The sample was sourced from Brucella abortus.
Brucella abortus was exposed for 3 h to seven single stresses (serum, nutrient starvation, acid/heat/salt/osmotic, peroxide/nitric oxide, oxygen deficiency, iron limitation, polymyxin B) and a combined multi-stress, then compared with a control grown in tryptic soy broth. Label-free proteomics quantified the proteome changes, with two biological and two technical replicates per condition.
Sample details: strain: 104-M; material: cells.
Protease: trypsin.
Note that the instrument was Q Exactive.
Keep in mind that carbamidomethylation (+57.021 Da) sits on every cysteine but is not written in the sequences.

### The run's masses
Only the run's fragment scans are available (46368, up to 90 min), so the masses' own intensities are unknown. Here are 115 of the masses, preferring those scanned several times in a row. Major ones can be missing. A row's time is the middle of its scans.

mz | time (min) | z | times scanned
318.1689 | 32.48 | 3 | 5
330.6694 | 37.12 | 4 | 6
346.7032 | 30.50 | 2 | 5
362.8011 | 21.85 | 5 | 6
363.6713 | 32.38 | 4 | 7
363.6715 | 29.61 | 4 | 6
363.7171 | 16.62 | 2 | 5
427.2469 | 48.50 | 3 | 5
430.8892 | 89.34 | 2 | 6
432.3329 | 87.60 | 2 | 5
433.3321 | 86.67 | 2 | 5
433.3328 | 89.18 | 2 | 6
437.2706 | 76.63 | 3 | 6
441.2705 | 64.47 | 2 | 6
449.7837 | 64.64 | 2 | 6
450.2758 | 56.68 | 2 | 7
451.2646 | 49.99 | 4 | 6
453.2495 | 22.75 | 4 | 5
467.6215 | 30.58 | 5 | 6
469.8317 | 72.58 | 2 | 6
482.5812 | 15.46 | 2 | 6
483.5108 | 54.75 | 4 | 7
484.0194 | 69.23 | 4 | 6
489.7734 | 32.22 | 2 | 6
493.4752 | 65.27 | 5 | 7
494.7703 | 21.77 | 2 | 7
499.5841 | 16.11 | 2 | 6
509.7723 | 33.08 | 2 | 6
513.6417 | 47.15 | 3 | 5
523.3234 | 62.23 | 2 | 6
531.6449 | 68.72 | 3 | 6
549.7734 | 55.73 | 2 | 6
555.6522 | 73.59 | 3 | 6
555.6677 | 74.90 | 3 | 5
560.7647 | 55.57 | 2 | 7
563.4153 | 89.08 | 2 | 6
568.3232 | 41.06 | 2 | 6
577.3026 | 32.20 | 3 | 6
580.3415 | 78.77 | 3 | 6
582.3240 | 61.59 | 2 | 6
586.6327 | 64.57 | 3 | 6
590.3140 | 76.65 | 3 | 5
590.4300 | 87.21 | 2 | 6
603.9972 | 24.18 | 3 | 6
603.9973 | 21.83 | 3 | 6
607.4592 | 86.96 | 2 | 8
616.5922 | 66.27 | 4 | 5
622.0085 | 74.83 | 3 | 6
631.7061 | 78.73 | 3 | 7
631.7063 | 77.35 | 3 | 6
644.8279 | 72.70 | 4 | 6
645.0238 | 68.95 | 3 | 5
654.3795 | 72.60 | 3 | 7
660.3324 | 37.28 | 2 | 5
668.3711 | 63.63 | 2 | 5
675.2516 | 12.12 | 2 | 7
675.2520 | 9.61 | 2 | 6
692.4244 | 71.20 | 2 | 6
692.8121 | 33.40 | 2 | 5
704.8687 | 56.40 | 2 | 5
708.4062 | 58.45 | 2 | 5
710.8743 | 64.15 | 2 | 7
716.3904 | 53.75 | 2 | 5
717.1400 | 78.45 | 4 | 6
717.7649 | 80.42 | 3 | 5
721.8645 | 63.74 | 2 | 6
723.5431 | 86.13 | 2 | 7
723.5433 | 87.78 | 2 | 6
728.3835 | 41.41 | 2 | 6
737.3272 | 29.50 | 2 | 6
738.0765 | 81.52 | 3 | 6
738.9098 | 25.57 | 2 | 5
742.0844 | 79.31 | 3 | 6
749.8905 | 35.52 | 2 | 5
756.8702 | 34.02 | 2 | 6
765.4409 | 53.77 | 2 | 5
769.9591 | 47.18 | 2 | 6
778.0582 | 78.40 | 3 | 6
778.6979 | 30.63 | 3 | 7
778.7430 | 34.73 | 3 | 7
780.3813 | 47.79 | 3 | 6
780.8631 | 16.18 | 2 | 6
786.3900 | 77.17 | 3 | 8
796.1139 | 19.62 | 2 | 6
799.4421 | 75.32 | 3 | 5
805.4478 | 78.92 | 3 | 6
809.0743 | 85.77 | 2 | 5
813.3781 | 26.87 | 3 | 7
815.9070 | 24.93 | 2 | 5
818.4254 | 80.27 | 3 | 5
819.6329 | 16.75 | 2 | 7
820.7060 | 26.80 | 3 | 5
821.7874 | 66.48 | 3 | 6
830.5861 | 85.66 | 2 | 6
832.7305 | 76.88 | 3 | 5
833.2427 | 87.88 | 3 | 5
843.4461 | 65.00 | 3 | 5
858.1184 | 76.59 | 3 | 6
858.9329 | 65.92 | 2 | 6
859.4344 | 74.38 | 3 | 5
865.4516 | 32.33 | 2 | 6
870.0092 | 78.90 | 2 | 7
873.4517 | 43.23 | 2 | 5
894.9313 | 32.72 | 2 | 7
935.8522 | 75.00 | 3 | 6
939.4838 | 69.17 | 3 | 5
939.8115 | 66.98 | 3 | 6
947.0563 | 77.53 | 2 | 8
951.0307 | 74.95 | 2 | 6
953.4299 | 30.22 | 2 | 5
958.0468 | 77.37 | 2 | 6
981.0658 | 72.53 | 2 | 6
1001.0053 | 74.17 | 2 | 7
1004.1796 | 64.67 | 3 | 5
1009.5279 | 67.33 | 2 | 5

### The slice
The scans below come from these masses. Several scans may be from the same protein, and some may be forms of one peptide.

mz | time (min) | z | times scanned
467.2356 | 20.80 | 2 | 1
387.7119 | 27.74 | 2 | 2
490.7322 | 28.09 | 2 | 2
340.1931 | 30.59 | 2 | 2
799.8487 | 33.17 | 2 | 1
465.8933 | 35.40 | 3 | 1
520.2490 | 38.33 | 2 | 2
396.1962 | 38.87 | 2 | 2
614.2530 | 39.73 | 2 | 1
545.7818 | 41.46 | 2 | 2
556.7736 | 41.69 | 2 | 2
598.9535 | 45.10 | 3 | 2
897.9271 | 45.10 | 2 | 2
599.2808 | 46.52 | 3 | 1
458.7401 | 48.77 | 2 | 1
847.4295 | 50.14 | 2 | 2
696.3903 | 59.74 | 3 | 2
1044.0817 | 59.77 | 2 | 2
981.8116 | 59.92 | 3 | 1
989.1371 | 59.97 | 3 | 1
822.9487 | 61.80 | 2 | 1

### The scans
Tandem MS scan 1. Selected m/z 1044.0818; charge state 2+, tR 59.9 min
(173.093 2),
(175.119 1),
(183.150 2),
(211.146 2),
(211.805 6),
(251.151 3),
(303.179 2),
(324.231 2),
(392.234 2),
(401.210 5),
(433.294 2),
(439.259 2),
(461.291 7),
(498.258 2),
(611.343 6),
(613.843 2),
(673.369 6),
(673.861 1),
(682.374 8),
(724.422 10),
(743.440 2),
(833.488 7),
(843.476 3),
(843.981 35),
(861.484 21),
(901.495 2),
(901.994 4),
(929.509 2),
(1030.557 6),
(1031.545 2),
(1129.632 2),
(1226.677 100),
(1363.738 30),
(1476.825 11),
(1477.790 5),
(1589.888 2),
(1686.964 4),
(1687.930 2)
Peak assignments: 175.119 is y1+ +R | 303.179 is y3+ +AG | 743.440 is y7+ | 929.509 is y9+ +GE | 1030.557 is y10+ +T | 1129.632 is y11+ +V | 1226.677 is y12+ +P | 613.843 is y12++ | 1363.738 is y13+ +H | 682.374 is y13++ | 1476.825 is y14+ +L | 1589.888 is y15+ +I | 1686.964 is y16+ +P | 843.981 is y16++ | 901.495 is y17++ +D | 173.093 is b2+ +TA | 401.210 is b4+ +LD | 498.258 is b5+ +P | 611.343 is b6+ +I | 724.422 is b7+ +L | 861.484 is b8+ +H | 673.369 is y13-H2O++ | 673.861 is y13-NH3++ | 843.476 is b8-H2O+ | 833.488 is a8+ | 183.150 is int PI-CO | 211.146 is int PI | 251.151 is int LH | 324.231 is int PIL | 439.259 is int LDPI | 461.291 is int PILH
Best candidate: TALDPILHPVTGEVIVEAGR (secure, 99%)
Protein: DNA-directed RNA polymerase subunit beta' (rpoC, Q57CP9)

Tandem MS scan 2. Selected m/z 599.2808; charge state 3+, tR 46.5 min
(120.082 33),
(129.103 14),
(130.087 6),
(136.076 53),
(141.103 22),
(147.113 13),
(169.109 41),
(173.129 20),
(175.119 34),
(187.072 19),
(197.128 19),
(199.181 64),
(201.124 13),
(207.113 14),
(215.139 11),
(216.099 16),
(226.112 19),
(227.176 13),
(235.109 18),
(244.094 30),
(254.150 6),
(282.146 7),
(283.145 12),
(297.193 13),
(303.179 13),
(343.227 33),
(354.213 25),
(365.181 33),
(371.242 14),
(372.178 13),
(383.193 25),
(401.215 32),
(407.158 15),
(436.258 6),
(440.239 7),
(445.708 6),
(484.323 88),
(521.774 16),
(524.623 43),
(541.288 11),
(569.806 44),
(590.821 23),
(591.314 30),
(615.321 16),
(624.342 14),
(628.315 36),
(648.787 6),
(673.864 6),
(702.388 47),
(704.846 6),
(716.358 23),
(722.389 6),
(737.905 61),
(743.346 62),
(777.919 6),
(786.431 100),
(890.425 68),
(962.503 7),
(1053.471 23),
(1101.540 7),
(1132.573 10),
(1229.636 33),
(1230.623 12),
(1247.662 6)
Peak assignments: 175.119 is y1+ +R | 303.179 is y3+ +GA | 440.239 is y4+ +H | 541.288 is y5+ +T | 628.315 is y6+ +S | 372.178 is y7++ +N(+0.98) | 890.425 is y8+ +F | 445.708 is y8++ | 648.787 is y11++ +NEY | 187.072 is b2+ +EG | 743.346 is b7+ | 1053.471 is b9+ +YF | 282.146 is b3-H2O+ | 383.193 is b4-H2O+ | 407.158 is int NEY | 120.082 is F immonium | 136.076 is Y immonium
Best candidate: EGLTVNEYFN(+0.98)STHGAR (secure, 99%)
Protein: DNA-directed RNA polymerase subunit beta' (rpoC, Q57CP9)

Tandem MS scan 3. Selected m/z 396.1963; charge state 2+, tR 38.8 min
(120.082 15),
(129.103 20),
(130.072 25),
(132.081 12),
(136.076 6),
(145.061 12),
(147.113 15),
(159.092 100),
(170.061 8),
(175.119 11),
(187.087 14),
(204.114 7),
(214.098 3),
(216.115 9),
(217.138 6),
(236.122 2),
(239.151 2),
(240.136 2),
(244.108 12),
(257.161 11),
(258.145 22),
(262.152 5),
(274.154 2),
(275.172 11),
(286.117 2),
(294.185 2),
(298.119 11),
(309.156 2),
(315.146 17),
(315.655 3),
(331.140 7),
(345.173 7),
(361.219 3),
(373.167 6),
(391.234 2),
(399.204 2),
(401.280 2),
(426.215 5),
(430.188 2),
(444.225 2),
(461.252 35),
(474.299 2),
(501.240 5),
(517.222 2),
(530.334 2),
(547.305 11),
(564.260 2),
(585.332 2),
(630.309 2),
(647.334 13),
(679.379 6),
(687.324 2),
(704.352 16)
Peak assignments: nothing assigned
Best candidate: unidentified

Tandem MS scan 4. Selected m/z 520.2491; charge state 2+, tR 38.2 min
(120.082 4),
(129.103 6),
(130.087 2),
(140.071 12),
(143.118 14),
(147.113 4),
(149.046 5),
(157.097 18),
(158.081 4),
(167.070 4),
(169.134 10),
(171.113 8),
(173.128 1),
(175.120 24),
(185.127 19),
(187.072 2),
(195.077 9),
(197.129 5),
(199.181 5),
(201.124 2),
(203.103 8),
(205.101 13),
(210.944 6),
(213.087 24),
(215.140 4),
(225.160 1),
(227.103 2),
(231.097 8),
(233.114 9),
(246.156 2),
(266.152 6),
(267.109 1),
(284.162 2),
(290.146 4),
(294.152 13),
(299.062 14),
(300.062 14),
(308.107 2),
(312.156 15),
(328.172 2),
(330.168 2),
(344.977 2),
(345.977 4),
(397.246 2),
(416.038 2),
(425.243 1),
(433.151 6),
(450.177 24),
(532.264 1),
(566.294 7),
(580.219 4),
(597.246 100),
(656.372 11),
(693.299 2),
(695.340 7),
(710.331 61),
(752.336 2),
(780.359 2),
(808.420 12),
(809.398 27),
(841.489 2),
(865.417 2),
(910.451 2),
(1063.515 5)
Peak assignments: 175.120 is y1+ +R | 290.146 is y2+ +D | 450.177 is y3+ +C | 597.246 is y4+ +F | 710.331 is y5+ +I | 809.398 is y6+ +V | 910.451 is y7+ +T | 231.097 is b2+ +ET | 330.168 is b3+ +V | 433.151 is y3-NH3+ | 580.219 is y4-NH3+ | 693.299 is y5-NH3+ | 213.087 is b2-H2O+ | 312.156 is b3-H2O+ | 425.243 is b4-H2O+ | 203.103 is a2+ | 173.128 is int TV-CO | 201.124 is int TV | 308.107 is int FC | 120.082 is F immonium
Best candidate: ETVIFCDR (secure, 99%)
Protein: DNA-directed RNA polymerase subunit beta' (rpoC, Q57CP9)

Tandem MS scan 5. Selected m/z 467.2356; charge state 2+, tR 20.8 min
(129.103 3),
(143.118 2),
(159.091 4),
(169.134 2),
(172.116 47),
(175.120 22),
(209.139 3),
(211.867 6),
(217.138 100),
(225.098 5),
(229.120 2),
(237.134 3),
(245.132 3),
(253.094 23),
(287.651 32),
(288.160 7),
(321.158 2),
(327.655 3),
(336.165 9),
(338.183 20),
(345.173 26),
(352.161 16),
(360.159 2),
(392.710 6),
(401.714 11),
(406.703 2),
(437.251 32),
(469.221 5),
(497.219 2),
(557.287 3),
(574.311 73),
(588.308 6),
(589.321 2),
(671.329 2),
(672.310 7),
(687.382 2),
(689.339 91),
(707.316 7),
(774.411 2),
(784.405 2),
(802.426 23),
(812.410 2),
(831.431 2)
Peak assignments: 175.120 is y1+ +R | 338.183 is y2+ +Y | 437.251 is y3+ +V | 574.311 is y4+ +H | 689.339 is y5+ +D | 345.173 is y5++ | 802.426 is y6+ +I | 401.714 is y6++ | 245.132 is b2+ +MI | 360.159 is b3+ +D | 497.219 is b4+ +H | 321.158 is y2-NH3+ | 557.287 is y4-NH3+ | 671.329 is y5-H2O+ | 672.310 is y5-NH3+ | 336.165 is y5-H2O++ | 784.405 is y6-H2O+ | 392.710 is y6-H2O++ | 217.138 is a2+ | 469.221 is a4+ | 209.139 is int HV-CO | 225.098 is int DH-CO | 229.120 is int ID | 237.134 is int HV | 253.094 is int DH | 352.161 is int DHV
Best candidate: MIDHVYR (secure, 99%)
Protein: DNA-directed RNA polymerase subunit beta' (rpoC, Q57CP9)
Probably co-isolated: TGSVDALNR, charge 2, m/z 466.74; its peaks: 588.308 is y5+ | 687.382 is y6+ | 774.411 is y7+ | 831.431 is y8+

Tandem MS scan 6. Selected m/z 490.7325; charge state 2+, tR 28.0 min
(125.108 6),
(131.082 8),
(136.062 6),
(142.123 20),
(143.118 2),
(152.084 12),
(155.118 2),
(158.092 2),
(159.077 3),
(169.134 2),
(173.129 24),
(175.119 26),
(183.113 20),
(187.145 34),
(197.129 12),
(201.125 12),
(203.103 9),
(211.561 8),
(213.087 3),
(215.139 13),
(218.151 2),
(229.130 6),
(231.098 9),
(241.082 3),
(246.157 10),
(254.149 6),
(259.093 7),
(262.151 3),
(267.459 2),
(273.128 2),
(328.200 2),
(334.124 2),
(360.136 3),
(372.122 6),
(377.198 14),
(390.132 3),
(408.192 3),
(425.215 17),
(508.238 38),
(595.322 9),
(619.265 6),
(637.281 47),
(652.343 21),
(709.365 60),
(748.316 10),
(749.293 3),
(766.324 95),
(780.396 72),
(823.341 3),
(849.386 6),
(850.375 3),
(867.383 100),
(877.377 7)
Peak assignments: 175.119 is y1+ +R | 246.157 is y2+ +A | 377.198 is y3+ +M | 508.238 is y4+ +M | 637.281 is y5+ +E | 766.324 is y6+ +E | 215.139 is b2+ +IT | 158.092 is y1-NH3+ | 229.130 is y2-NH3+ | 619.265 is y5-H2O+ | 748.316 is y6-H2O+ | 749.293 is y6-NH3+ | 197.129 is b2-H2O+ | 187.145 is a2+ | 203.103 is int TE-CO | 213.087 is int TE-H2O | 231.098 is int TE | 241.082 is int EE-H2O | 259.093 is int EE | 334.124 is int MMA | 372.122 is int EEM-H2O | 390.132 is int EEM
Best candidate: ITEEMMAR (secure, 99%)
Protein: DNA-directed RNA polymerase subunit beta' (rpoC, Q57CP9)

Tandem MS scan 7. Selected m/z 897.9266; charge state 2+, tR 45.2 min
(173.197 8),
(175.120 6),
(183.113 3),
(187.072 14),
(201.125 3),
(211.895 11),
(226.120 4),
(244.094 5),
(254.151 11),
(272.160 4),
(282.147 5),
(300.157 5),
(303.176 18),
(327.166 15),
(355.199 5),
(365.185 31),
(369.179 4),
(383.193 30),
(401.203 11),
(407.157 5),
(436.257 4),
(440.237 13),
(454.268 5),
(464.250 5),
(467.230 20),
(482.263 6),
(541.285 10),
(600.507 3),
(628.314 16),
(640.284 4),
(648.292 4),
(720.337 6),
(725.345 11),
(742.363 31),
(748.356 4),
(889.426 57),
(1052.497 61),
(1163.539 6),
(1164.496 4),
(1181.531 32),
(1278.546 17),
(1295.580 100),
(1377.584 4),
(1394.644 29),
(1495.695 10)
Against scan 2, the neutral mass is about 0.98 Da lighter. Recurring here: scan 2's b2+, y1+, y3+, y4+, y5+ and y6+. Shifted by that mass, divided by the ion's charge: that scan's y8+ to 889.426, y11++ to 648.292.
Peak assignments: 175.120 is y1+ +R | 303.176 is y3+ +GA | 440.237 is y4+ +H | 541.285 is y5+ +T | 628.314 is y6+ +S | 742.363 is y7+ +N | 889.426 is y8+ +F | 1052.497 is y9+ +Y | 1181.531 is y10+ +E | 1295.580 is y11+ +N | 648.292 is y11++ | 1394.644 is y12+ +V | 1495.695 is y13+ +T | 748.356 is y13++ | 187.072 is b2+ +EG | 300.157 is b3+ +L | 401.203 is b4+ +T | 1163.539 is y10-H2O+ | 1164.496 is y10-NH3+ | 1278.546 is y11-NH3+ | 282.147 is b3-H2O+ | 383.193 is b4-H2O+ | 482.263 is b5-H2O+ | 725.345 is b7-H2O+ | 272.160 is a3+ | 183.113 is int TV-H2O | 201.125 is int TV | 244.094 is int NE | 407.157 is int NEY
Best candidate: EGLTVNEYFNSTHGAR (secure, 99%)
Protein: DNA-directed RNA polymerase subunit beta' (rpoC, Q57CP9)

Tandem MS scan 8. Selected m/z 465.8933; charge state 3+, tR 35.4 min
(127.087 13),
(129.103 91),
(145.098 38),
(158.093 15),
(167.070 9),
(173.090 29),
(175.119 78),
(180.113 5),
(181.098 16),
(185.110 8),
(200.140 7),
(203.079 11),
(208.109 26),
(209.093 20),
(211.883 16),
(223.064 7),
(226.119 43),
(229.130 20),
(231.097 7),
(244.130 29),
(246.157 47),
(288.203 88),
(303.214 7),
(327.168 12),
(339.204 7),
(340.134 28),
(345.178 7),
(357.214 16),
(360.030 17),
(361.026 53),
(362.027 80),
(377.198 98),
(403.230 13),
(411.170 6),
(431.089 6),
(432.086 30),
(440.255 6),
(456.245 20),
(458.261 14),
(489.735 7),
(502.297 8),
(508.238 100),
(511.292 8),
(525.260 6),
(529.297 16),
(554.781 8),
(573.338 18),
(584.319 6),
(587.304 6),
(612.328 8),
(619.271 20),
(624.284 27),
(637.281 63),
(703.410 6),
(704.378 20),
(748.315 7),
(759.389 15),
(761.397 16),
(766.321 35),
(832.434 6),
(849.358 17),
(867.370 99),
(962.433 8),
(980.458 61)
Compared with scan 6, the neutral mass is about 415.21 Da heavier. The peaks in common include that scan's y1+, y2+, y3+, y4+, y5+ and y6+.
Peak assignments: 175.119 is y1+ +R | 246.157 is y2+ +A | 377.198 is y3+ +M | 508.238 is y4+ +M | 637.281 is y5+ +E | 766.321 is y6+ +E | 867.370 is y7+ +T | 980.458 is y8+ +I | 554.781 is y9++ +K | 173.090 is b2+ +AT | 529.297 is b5+ +DKI | 759.389 is b7+ +TE | 158.093 is y1-NH3+ | 229.130 is y2-NH3+ | 619.271 is y5-H2O+ | 748.315 is y6-H2O+ | 849.358 is y7-H2O+ | 511.292 is b5-H2O+ | 145.098 is a2+ | 231.097 is int TE | 244.130 is int DK | 327.168 is int TDK-H2O | 345.178 is int TDK | 357.214 is int DKI | 458.261 is int TDKI
Best candidate: ATDKITEEMMAR (secure, 99%)
Protein: DNA-directed RNA polymerase subunit beta' (rpoC, Q57CP9)

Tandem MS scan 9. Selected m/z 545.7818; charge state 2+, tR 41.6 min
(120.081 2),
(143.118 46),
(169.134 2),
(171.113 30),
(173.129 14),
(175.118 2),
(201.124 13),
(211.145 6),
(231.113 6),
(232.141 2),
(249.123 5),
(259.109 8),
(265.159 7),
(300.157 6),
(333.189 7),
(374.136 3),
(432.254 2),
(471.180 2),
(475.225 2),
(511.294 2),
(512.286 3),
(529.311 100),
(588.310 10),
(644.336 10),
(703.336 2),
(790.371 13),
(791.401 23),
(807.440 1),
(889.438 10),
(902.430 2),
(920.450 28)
Peak assignments: 175.118 is y1+ +R | 232.141 is y2+ +G | 333.189 is y3+ +T | 432.254 is y4+ +V | 529.311 is y5+ +P | 265.159 is y5++ | 644.336 is y6+ +D | 791.401 is y7+ +F | 920.450 is y8+ +E | 171.113 is b2+ +AV | 300.157 is b3+ +E | 511.294 is y5-H2O+ | 512.286 is y5-NH3+ | 902.430 is y8-H2O+ | 143.118 is a2+ | 173.129 is int VT-CO | 201.124 is int VT | 120.081 is F immonium
Best candidate: AVEFDPVTGR (secure, 99%)
Protein: DNA-directed RNA polymerase subunit beta' (rpoC, Q57CP9)

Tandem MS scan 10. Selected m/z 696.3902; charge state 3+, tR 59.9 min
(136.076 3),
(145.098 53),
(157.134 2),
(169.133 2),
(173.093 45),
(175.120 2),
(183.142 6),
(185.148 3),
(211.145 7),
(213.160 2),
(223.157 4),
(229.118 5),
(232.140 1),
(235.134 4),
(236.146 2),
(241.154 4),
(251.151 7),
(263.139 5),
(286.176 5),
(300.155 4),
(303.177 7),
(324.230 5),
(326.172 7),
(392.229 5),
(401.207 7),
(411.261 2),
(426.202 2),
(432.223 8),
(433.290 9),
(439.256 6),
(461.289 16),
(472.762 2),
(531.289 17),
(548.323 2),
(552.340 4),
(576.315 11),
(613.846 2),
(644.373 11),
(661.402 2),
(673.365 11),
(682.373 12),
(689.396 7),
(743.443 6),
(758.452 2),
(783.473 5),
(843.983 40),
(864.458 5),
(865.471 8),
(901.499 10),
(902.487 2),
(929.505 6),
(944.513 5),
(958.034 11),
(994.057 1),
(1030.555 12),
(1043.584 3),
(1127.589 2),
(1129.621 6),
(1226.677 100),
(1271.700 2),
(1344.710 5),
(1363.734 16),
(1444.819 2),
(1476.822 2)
The same neutral mass as scan 1, in a different charge state and at about the same time. Shared peaks include that scan's y11+, y12+, y12++, y13+, y13++, y14+, y16++ and y17++.
Peak assignments: 175.120 is y1+ +R | 232.140 is y2+ +G | 303.177 is y3+ +A | 432.223 is y4+ +E | 531.289 is y5+ +V | 644.373 is y6+ +I | 743.443 is y7+ +V | 929.505 is y9+ +GE | 1030.555 is y10+ +T | 1129.621 is y11+ +V | 1226.677 is y12+ +P | 613.846 is y12++ | 1363.734 is y13+ +H | 682.373 is y13++ | 1476.822 is y14+ +L | 843.983 is y16++ +PI | 901.499 is y17++ +D | 958.034 is y18++ +L | 173.093 is b2+ +TA | 286.176 is b3+ +L | 401.207 is b4+ +D | 1344.710 is b13+ | 673.365 is y13-H2O++ | 145.098 is a2+ | 211.145 is int PI | 213.160 is int VI | 223.157 is int LH-CO | 229.118 is int LD | 251.151 is int LH | 300.155 is int ALD | 324.230 is int PIL | 326.172 is int LDP | 439.256 is int LDPI | 461.289 is int PILH
Best candidate: TALDPILHPVTGEVIVEAGR (secure, 99%)
Protein: DNA-directed RNA polymerase subunit beta' (rpoC, Q57CP9)

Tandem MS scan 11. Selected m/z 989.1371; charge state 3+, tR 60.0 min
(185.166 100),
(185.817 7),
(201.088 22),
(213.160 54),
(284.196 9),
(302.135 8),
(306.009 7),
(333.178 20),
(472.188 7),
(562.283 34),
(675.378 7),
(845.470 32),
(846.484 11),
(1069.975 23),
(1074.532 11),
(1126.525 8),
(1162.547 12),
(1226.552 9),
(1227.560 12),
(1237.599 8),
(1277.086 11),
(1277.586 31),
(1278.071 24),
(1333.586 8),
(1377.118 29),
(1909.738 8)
Peak assignments: 333.178 is y3+ +GEK | 562.283 is y5+ +TQ | 675.378 is y6+ +I | 845.470 is y8+ +GL | 1074.532 is y10+ +ND | 1237.599 is y11+ +Y | 1069.975 is y18++ | 1126.525 is y19++ +L | 1226.552 is y21++ +EA | 1277.086 is y22++ +T | 1377.118 is y24++ +AE | 213.160 is b2+ +IV | 284.196 is b3+ +A | 1162.547 is b11-H2O+ | 185.166 is a2+ | 201.088 is int AE | 302.135 is int AET | 1277.586 is y22++ M+1
Best candidate: IVAETEALTTEYEQQYNDGLITQGEK plus a sodium ion in place of a proton (+21.982 Da), site not determined (uncertain, 40%)
Protein: DNA-directed RNA polymerase subunit beta' (rpoC, Q57CP9), if the peptide is right

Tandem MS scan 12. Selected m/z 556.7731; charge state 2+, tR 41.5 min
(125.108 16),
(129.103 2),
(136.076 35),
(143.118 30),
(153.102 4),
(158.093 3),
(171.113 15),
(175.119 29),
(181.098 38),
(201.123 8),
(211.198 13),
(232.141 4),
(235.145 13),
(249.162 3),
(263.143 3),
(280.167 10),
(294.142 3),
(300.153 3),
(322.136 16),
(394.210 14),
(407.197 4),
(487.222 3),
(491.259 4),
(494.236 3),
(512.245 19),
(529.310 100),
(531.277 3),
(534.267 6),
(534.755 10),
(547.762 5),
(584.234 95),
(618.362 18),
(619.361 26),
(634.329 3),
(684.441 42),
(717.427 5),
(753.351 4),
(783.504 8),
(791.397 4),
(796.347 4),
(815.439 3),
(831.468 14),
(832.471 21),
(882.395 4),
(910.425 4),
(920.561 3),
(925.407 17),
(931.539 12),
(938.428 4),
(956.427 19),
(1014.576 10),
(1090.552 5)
Compared with scan 9, this peptide measures about 21.98 Da heavier. Shared peaks include that scan's b2+, y1+, y2+, y5+ and y7+. Moved by the same mass: that scan's b3+ to 322.136.
Peak assignments: 175.119 is y1+ +R | 232.141 is y2+ +G | 529.310 is y5+ +PVT | 791.397 is y7+ +FD | 171.113 is b2+ +AV | 322.136 is b3+ +E(+21.98) | 584.234 is b5+ +FD | 938.428 is b9+ | 158.093 is y1-NH3+ | 925.407 is y8-NH3+ | 512.245 is y9-H2O++ | 153.102 is b2-H2O+ | 143.118 is a2+ | 294.142 is a3+ | 910.425 is a9+ | 547.762 is prec-H2O++ | 201.123 is int VT
Best candidate: AVEFDPVTGR + a sodium ion in place of a proton (+21.982 Da) (site open) (probable, 90%)
Protein: DNA-directed RNA polymerase subunit beta' (rpoC, Q57CP9)

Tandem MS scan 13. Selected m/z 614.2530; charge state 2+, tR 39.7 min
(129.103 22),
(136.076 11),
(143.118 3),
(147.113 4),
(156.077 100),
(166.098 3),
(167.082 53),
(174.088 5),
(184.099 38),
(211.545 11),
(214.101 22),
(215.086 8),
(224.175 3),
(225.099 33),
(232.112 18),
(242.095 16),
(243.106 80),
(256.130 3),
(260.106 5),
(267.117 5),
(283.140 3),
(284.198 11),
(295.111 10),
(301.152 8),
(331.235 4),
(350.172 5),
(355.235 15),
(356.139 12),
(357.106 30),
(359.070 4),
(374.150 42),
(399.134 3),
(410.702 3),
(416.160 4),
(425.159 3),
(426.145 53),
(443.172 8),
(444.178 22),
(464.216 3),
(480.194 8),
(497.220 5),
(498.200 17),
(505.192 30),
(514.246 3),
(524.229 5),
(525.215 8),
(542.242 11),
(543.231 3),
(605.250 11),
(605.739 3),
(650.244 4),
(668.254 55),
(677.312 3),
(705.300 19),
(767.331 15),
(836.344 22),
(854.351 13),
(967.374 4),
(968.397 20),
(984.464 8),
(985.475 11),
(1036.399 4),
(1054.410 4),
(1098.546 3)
Peak assignments: 156.077 is y1+ +H | 243.106 is y2+ +S | 505.192 is y4+ +MM | 668.254 is y5+ +Y | 767.331 is y6+ +V | 968.397 is y8+ +NS | 260.106 is b2+ +QM | 374.150 is b3+ +N | 854.351 is b7+ | 225.099 is y2-H2O+ | 650.244 is y5-H2O+ | 242.095 is b2-H2O+ | 356.139 is b3-H2O+ | 443.172 is b4-H2O+ | 542.242 is b5-H2O+ | 543.231 is b5-NH3+ | 705.300 is b6-H2O+ | 836.344 is b7-H2O+ | 967.374 is b8-H2O+ | 1054.410 is b9-H2O+ | 232.112 is a2+ | 605.250 is prec-H2O++ | 605.739 is prec-NH3++ | 267.117 is int YM-CO | 283.140 is int NSV-H2O | 295.111 is int YM | 301.152 is int NSV | 350.172 is int SVY | 464.216 is int NSVY | 136.076 is Y immonium
Best candidate: QMNSVYMMSH (secure, 99%)
Protein: DNA-directed RNA polymerase subunit beta' (rpoC, Q57CP9)

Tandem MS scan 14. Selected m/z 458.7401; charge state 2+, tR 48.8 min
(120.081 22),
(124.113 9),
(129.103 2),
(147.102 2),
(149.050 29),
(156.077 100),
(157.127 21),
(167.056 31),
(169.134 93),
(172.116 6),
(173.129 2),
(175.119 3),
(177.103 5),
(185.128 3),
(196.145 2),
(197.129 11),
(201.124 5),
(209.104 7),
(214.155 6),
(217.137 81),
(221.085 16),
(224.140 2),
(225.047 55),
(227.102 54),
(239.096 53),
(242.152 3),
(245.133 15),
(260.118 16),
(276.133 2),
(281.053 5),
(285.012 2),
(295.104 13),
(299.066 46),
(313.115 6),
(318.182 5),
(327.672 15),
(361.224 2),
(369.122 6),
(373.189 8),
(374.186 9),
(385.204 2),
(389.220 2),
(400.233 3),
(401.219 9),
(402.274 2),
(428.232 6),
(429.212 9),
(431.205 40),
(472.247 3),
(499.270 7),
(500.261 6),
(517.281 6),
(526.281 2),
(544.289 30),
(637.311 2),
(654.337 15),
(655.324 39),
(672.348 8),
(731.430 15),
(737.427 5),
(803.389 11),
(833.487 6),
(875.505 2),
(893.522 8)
Peak assignments: 156.077 is y1+ +H | 374.186 is y3+ +FA | 431.205 is y4+ +G | 544.289 is y5+ +L | 672.348 is y6+ +Q | 803.389 is y7+ +M | 245.133 is b2+ +IM | 373.189 is b3+ +Q | 209.104 is y2-H2O+ | 655.324 is y6-NH3+ | 217.137 is a2+ | 276.133 is int GFA | 318.182 is int LGF | 389.220 is int LGFA | 120.081 is F immonium
Best candidate: IMQLGFAH (secure, 99%)
Protein: DNA-directed RNA polymerase subunit beta' (rpoC, Q57CP9)

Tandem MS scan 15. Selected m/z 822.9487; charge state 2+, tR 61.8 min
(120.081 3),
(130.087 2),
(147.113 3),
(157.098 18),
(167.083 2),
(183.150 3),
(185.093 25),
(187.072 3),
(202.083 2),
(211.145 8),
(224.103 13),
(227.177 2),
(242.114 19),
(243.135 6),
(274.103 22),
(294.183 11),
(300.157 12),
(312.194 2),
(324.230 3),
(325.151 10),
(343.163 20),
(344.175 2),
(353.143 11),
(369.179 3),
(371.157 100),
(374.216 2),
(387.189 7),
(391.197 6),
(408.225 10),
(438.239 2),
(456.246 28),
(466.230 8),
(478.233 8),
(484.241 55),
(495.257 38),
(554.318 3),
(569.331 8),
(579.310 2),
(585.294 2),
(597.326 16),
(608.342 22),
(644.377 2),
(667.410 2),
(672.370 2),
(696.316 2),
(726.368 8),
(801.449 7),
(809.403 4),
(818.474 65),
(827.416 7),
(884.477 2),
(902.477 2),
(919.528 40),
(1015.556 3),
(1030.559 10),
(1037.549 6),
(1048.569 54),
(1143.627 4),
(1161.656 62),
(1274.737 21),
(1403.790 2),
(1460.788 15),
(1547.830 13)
Peak assignments: 147.113 is y1+ +K | 294.183 is y2+ +F | 408.225 is y3+ +N | 495.257 is y4+ +S | 608.342 is y5+ +I | 818.474 is y7+ +PI | 919.528 is y8+ +T | 1048.569 is y9+ +E | 1161.656 is y10+ +I | 1274.737 is y11+ +I | 1403.790 is y12+ +E | 1547.830 is y14+ +SG | 185.093 is b2+ +PS | 242.114 is b3+ +G | 371.157 is b4+ +E | 484.241 is b5+ +I | 597.326 is b6+ +I | 726.368 is b7+ +E | 827.416 is b8+ +T | 1037.549 is b10+ +PI | 130.087 is y1-NH3+ | 391.197 is y3-NH3+ | 478.233 is y4-NH3+ | 801.449 is y7-NH3+ | 1030.559 is y9-H2O+ | 167.083 is b2-H2O+ | 224.103 is b3-H2O+ | 353.143 is b4-H2O+ | 466.230 is b5-H2O+ | 579.310 is b6-H2O+ | 809.403 is b8-H2O+ | 157.098 is a2+ | 343.163 is a4+ | 456.246 is a5+ | 569.331 is a6+ | 183.150 is int PI-CO | 187.072 is int GE | 202.083 is int SN | 211.145 is int PI | 227.177 is int II | 243.135 is int EI | 274.103 is int SGE | 300.157 is int GEI | 312.194 is int TPI | 324.230 is int PII | 387.189 is int SGEI | 672.370 is int PIISNF | 120.081 is F immonium
Best candidate: PSGEIIETPIISNFK (secure, 99%)
Protein: DNA-directed RNA polymerase subunit beta' (rpoC, Q57CP9)

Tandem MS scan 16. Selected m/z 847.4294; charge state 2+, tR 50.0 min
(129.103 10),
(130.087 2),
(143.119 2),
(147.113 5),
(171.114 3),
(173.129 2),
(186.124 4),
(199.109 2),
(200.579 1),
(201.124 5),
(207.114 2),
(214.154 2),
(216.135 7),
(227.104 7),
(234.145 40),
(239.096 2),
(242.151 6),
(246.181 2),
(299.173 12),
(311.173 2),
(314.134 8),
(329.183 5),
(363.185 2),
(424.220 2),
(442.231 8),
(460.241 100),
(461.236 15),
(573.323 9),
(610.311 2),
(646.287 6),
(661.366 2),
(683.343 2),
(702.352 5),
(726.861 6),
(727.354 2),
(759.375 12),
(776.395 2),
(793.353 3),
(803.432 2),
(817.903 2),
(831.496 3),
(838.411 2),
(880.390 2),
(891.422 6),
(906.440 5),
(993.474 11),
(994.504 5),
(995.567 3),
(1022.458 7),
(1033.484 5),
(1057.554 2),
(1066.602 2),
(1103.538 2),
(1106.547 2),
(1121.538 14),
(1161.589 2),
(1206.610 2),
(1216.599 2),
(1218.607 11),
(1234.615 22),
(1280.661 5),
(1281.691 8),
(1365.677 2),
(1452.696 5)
Peak assignments: 147.113 is y1+ +K | 234.145 is y2+ +S | 363.185 is y3+ +E | 460.241 is y4+ +P | 573.323 is y5+ +I | 803.432 is y7+ +MV | 1033.484 is y9+ +DD | 1161.589 is y10+ +K | 1218.607 is y11+ +G | 1365.677 is y12+ +F | 683.343 is y12++ | 1452.696 is y13+ +S | 726.861 is y13++ | 242.151 is b3+ +AGI | 329.183 is b4+ +S | 661.366 is b7+ +FGK | 776.395 is b8+ +D | 891.422 is b9+ +D | 1022.458 is b10+ +M | 1121.538 is b11+ +V | 1234.615 is b12+ +I | 129.103 is y1-H2O+ | 130.087 is y1-NH3+ | 216.135 is y2-H2O+ | 442.231 is y4-H2O+ | 311.173 is b4-H2O+ | 759.375 is b8-NH3+ | 1103.538 is b11-H2O+ | 1216.599 is b12-H2O+ | 214.154 is a3+ | 838.411 is prec-H2O++ | 143.119 is int GI-CO | 171.114 is int GI | 173.129 is int IS-CO | 186.124 is int GK | 199.109 is int PE-CO | 201.124 is int IS | 227.104 is int PE | 314.134 is int PES
Best candidate: AGISFGKDDMVIPESK (secure, 99%)
Protein: DNA-directed RNA polymerase subunit beta' (rpoC, Q57CP9)

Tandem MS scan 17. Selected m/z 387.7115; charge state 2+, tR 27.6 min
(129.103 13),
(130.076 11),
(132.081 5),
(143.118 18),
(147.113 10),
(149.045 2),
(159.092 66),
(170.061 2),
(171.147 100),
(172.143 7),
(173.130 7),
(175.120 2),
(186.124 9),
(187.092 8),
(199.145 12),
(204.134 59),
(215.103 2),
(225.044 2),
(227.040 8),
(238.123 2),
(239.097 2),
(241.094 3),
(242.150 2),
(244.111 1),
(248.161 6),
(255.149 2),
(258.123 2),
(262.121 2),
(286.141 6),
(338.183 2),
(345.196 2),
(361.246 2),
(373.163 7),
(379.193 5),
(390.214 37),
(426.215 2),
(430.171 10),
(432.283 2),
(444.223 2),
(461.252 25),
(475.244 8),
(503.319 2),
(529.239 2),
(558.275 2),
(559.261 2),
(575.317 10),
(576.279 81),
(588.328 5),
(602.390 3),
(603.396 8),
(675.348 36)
Peak assignments: 147.113 is y1+ +K | 204.134 is y2+ +G | 390.214 is y3+ +W | 461.252 is y4+ +A | 576.279 is y5+ +D | 675.348 is y6+ +V | 199.145 is b2+ +VV | 129.103 is y1-H2O+ | 186.124 is y2-H2O+ | 444.223 is y4-NH3+ | 171.147 is a2+ | 215.103 is int VD | 244.111 is int WG | 258.123 is int AW | 286.141 is int VDA | 430.171 is int DAWG | 159.092 is W immonium
Best candidate: VVDAWGK (secure, 99%)
Protein: DNA-directed RNA polymerase subunit beta' (rpoC, Q57CP9)

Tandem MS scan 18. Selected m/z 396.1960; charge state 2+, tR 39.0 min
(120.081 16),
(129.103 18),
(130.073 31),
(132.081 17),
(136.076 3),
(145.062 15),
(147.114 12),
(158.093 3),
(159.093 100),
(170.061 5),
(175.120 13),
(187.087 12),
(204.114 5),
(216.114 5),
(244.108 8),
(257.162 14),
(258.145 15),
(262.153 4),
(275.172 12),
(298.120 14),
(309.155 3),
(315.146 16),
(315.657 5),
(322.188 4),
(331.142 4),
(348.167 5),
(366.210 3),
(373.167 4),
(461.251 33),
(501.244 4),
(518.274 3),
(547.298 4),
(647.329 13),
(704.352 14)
Peak assignments: nothing assigned
Best candidate: unidentified

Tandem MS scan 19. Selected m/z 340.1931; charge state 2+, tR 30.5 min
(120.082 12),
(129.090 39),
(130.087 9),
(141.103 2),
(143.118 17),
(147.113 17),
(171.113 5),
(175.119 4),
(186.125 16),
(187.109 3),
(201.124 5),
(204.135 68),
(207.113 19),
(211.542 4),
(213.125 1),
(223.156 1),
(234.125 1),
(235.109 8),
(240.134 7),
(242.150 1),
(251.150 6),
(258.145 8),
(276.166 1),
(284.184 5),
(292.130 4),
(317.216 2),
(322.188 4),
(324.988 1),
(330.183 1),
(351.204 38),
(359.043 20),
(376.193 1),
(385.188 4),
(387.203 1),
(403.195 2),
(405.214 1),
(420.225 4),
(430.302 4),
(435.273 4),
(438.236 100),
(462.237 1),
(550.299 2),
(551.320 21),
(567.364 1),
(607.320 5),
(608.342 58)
Compared with scan 16, the neutral mass is about 1014.47 Da lighter. Shared peaks include scan 16's b3+ and y1+. Shifted by that mass: that scan's y11+ to 204.135 (y2+ here), y12+ to 351.204 (y3+ here).
Peak assignments: 147.113 is y1+ +K | 204.135 is y2+ +G | 351.204 is y3+ +F | 438.236 is y4+ +S | 551.320 is y5+ +I | 276.166 is y5++ | 608.342 is y6+ +G | 242.150 is b3+ +AGI | 130.087 is y1-NH3+ | 186.125 is y2-H2O+ | 187.109 is y2-NH3+ | 420.225 is y4-H2O+ | 143.118 is int GI-CO | 171.113 is int GI | 201.124 is int IS | 207.113 is int SF-CO | 235.109 is int SF | 240.134 is int GIS-H2O | 258.145 is int GIS | 292.130 is int SFG | 405.214 is int GISF | 120.082 is F immonium
Best candidate: AGISFGK (secure, 99%)
Protein: DNA-directed RNA polymerase subunit beta' (rpoC, Q57CP9)

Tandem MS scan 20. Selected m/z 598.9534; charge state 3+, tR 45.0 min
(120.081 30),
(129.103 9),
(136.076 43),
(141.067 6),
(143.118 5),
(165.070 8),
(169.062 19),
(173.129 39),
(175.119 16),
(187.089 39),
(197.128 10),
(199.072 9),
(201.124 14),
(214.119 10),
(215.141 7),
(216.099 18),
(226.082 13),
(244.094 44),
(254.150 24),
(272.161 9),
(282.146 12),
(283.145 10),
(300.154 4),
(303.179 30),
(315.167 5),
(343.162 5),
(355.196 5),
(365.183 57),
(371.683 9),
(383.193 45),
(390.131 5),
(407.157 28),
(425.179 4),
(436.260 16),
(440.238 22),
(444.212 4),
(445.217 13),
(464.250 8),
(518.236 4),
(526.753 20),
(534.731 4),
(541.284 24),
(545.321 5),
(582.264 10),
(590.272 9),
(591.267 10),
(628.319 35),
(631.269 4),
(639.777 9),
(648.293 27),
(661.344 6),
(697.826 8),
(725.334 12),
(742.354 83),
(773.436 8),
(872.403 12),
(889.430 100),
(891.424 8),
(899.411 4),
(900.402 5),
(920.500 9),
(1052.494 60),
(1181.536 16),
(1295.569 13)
Same neutral mass as scan 7, in a different charge state and at about the same time. Shared peaks include scan 7's y5+, y6+, y7+, y8+, y9+, y10+, y11+ and y11++.
Peak assignments: 175.119 is y1+ +R | 303.179 is y3+ +GA | 440.238 is y4+ +H | 541.284 is y5+ +T | 628.319 is y6+ +S | 742.354 is y7+ +N | 371.683 is y7++ | 889.430 is y8+ +F | 445.217 is y8++ | 1052.494 is y9+ +Y | 526.753 is y9++ | 1181.536 is y10+ +E | 591.267 is y10++ | 1295.569 is y11+ +N | 648.293 is y11++ | 697.826 is y12++ +V | 300.154 is b3+ +EGL | 872.403 is y8-NH3+ | 518.236 is y9-NH3++ | 582.264 is y10-H2O++ | 639.777 is y11-NH3++ | 169.062 is b2-H2O+ | 282.146 is b3-H2O+ | 383.193 is b4-H2O+ | 272.161 is a3+ | 173.129 is int TV-CO | 197.128 is int LT-H2O | 201.124 is int TV | 214.119 is int VN | 215.141 is int LT | 216.099 is int NE-CO | 226.082 is int NE-H2O | 244.094 is int NE | 315.167 is int TVN | 343.162 is int VNE | 407.157 is int NEY | 444.212 is int TVNE | 120.081 is F immonium | 136.076 is Y immonium
Best candidate: EGLTVNEYFNSTHGAR (secure, 99%)
Protein: DNA-directed RNA polymerase subunit beta' (rpoC, Q57CP9)

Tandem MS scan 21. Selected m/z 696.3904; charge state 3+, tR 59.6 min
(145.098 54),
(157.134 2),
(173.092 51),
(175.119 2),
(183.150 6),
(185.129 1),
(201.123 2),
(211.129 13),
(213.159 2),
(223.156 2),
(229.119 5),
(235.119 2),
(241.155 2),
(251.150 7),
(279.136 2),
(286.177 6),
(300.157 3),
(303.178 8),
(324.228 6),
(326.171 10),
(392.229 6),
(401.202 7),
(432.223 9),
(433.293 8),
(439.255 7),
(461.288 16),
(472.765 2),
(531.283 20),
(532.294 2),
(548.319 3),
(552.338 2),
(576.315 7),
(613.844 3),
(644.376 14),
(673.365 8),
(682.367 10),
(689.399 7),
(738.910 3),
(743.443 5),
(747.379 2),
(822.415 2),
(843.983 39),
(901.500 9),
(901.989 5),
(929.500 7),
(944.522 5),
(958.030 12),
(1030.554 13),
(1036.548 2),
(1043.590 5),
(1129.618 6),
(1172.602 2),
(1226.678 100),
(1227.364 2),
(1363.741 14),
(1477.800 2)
The same neutral mass as scan 1, in a different charge state and at about the same time. The peaks in common include that scan's y10+, y11+, y12+, y12++, y13+, y13++, y16++ and y17++.
Peak assignments: 175.119 is y1+ +R | 303.178 is y3+ +AG | 432.223 is y4+ +E | 531.283 is y5+ +V | 644.376 is y6+ +I | 743.443 is y7+ +V | 929.500 is y9+ +GE | 1030.554 is y10+ +T | 1129.618 is y11+ +V | 1226.678 is y12+ +P | 613.844 is y12++ | 1363.741 is y13+ +H | 682.367 is y13++ | 738.910 is y14++ +L | 843.983 is y16++ +PI | 901.500 is y17++ +D | 958.030 is y18++ +L | 173.092 is b2+ +TA | 286.177 is b3+ +L | 401.202 is b4+ +D | 673.365 is y13-H2O++ | 145.098 is a2+ | 157.134 is int AL-CO | 185.129 is int AL | 201.123 is int VT | 213.159 is int VI | 223.156 is int LH-CO | 229.119 is int LD | 235.119 is int HP | 251.150 is int LH | 300.157 is int ALD | 324.228 is int PIL | 326.171 is int LDP | 439.255 is int LDPI | 461.288 is int PILH
Best candidate: TALDPILHPVTGEVIVEAGR (secure, 99%)
Protein: DNA-directed RNA polymerase subunit beta' (rpoC, Q57CP9)

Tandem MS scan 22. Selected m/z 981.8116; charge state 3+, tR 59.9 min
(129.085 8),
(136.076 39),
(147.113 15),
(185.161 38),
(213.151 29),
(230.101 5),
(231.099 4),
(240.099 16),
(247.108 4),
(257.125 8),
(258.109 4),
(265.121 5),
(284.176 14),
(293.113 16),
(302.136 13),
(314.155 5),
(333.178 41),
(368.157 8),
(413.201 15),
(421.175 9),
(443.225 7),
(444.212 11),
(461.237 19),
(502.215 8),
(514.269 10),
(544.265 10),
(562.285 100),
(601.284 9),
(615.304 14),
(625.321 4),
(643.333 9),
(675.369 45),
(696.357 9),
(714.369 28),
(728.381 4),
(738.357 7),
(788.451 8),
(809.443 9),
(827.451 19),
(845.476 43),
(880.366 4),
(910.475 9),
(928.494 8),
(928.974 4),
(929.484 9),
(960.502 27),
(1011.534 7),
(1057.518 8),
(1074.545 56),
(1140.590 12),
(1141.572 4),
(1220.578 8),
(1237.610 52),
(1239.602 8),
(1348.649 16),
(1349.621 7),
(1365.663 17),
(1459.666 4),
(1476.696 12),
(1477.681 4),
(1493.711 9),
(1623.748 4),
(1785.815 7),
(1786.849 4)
Peak assignments: 147.113 is y1+ +K | 333.178 is y3+ +GE | 461.237 is y4+ +Q | 562.285 is y5+ +T | 675.369 is y6+ +I | 788.451 is y7+ +L | 845.476 is y8+ +G | 960.502 is y9+ +D | 1074.545 is y10+ +N | 1237.610 is y11+ +Y | 1365.663 is y12+ +Q | 1785.815 is y15+ +YEQ | 643.333 is b6+ | 714.369 is b7+ +A | 827.451 is b8+ +L | 928.494 is b9+ +T | 443.225 is y4-H2O+ | 444.212 is y4-NH3+ | 1057.518 is y10-NH3+ | 1220.578 is y11-NH3+ | 1348.649 is y12-NH3+ | 1476.696 is y13-NH3+ | 738.357 is y13-H2O++ | 625.321 is b6-H2O+ | 696.357 is b7-H2O+ | 809.443 is b8-H2O+ | 1011.534 is b10-H2O+ | 1140.590 is b11-H2O+ | 231.099 is int ET | 240.099 is int EQ-H2O | 257.125 is int QQ | 258.109 is int EQ | 265.121 is int EY-CO | 293.113 is int EY | 302.136 is int AET | 421.175 is int YEQ | 136.076 is Y immonium
Best candidate: IVAETEALTTEYEQQYNDGLITQGEK (secure, 99%)
Protein: DNA-directed RNA polymerase subunit beta' (rpoC, Q57CP9)

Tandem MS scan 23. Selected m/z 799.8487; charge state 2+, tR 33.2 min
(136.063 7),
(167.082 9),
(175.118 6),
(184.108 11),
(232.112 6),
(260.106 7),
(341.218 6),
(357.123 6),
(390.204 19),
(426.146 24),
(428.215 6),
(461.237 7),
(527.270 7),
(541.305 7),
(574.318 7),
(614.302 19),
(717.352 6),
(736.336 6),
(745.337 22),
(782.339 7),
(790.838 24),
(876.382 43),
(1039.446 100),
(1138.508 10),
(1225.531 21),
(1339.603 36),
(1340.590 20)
Relative to scan 13, the neutral mass is about 371.19 Da heavier. The peaks in common include scan 13's b2+. Shifted by that mass: scan 13's y1+ to 527.270 (y5+ here), y2+ to 614.302 (y6+ here), y4+ to 876.382 (y8+ here), y5+ to 1039.446 (y9+ here), y6+ to 1138.508 (y10+ here).
Peak assignments: 175.118 is y1+ +R | 390.204 is y4+ +SGA | 527.270 is y5+ +H | 614.302 is y6+ +S | 745.337 is y7+ +M | 876.382 is y8+ +M | 1039.446 is y9+ +Y | 1138.508 is y10+ +V | 1225.531 is y11+ +S | 1339.603 is y12+ +N | 260.106 is b2+ +QM | 357.123 is b3-NH3+ | 232.112 is a2+ | 790.838 is prec-H2O++
Best candidate: QMNSVYMMSHSGAR (secure, 99%)
Protein: DNA-directed RNA polymerase subunit beta' (rpoC, Q57CP9)

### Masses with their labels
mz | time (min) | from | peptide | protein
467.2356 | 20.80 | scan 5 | MIDHVYR | rpoC
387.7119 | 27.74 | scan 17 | VVDAWGK | rpoC
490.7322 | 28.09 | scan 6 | ITEEMMAR | rpoC
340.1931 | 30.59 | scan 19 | AGISFGK | rpoC
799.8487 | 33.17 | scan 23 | QMNSVYMMSHSGAR | rpoC
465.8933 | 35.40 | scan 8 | ATDKITEEMMAR | rpoC
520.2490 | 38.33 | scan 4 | ETVIFCDR | rpoC
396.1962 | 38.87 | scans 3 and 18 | unknown | -
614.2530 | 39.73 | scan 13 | QMNSVYMMSH | rpoC
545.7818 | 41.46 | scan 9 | AVEFDPVTGR | rpoC
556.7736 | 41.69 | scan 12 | AVEFDPVTGR + a sodium ion in place of a proton (+21.982 Da) (site open) | rpoC
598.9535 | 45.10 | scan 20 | EGLTVNEYFNSTHGAR | rpoC
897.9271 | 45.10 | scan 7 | EGLTVNEYFNSTHGAR | rpoC
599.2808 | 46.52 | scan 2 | EGLTVNEYFN(+0.98)STHGAR | rpoC
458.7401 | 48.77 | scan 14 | IMQLGFAH | rpoC
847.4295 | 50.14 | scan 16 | AGISFGKDDMVIPESK | rpoC
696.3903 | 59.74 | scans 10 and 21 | TALDPILHPVTGEVIVEAGR | rpoC
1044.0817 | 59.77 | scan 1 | TALDPILHPVTGEVIVEAGR | rpoC
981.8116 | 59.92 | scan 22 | IVAETEALTTEYEQQYNDGLITQGEK | rpoC
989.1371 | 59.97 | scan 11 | IVAETEALTTEYEQQYNDGLITQGEK with a sodium ion in place of a proton (+21.982 Da); the site is not settled (only a guess) | rpoC, if the peptide is right
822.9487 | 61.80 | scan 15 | PSGEIIETPIISNFK | rpoC

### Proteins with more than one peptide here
- Scans 1, 2, 4, 5, 6, 7, 8, 9, 10, 12, 13, 14, 15, 16, 17, 19, 20, 21, 22 and 23: 15 peptides of DNA-directed RNA polymerase subunit beta' (rpoC, Q57CP9). These scans cover residues 604-610, 616-631, 635-650, 653-678, 682-700, 703-712, 715-728, 747-777 and 840-859 of its 1400 residues. Scan 11 may belong here too.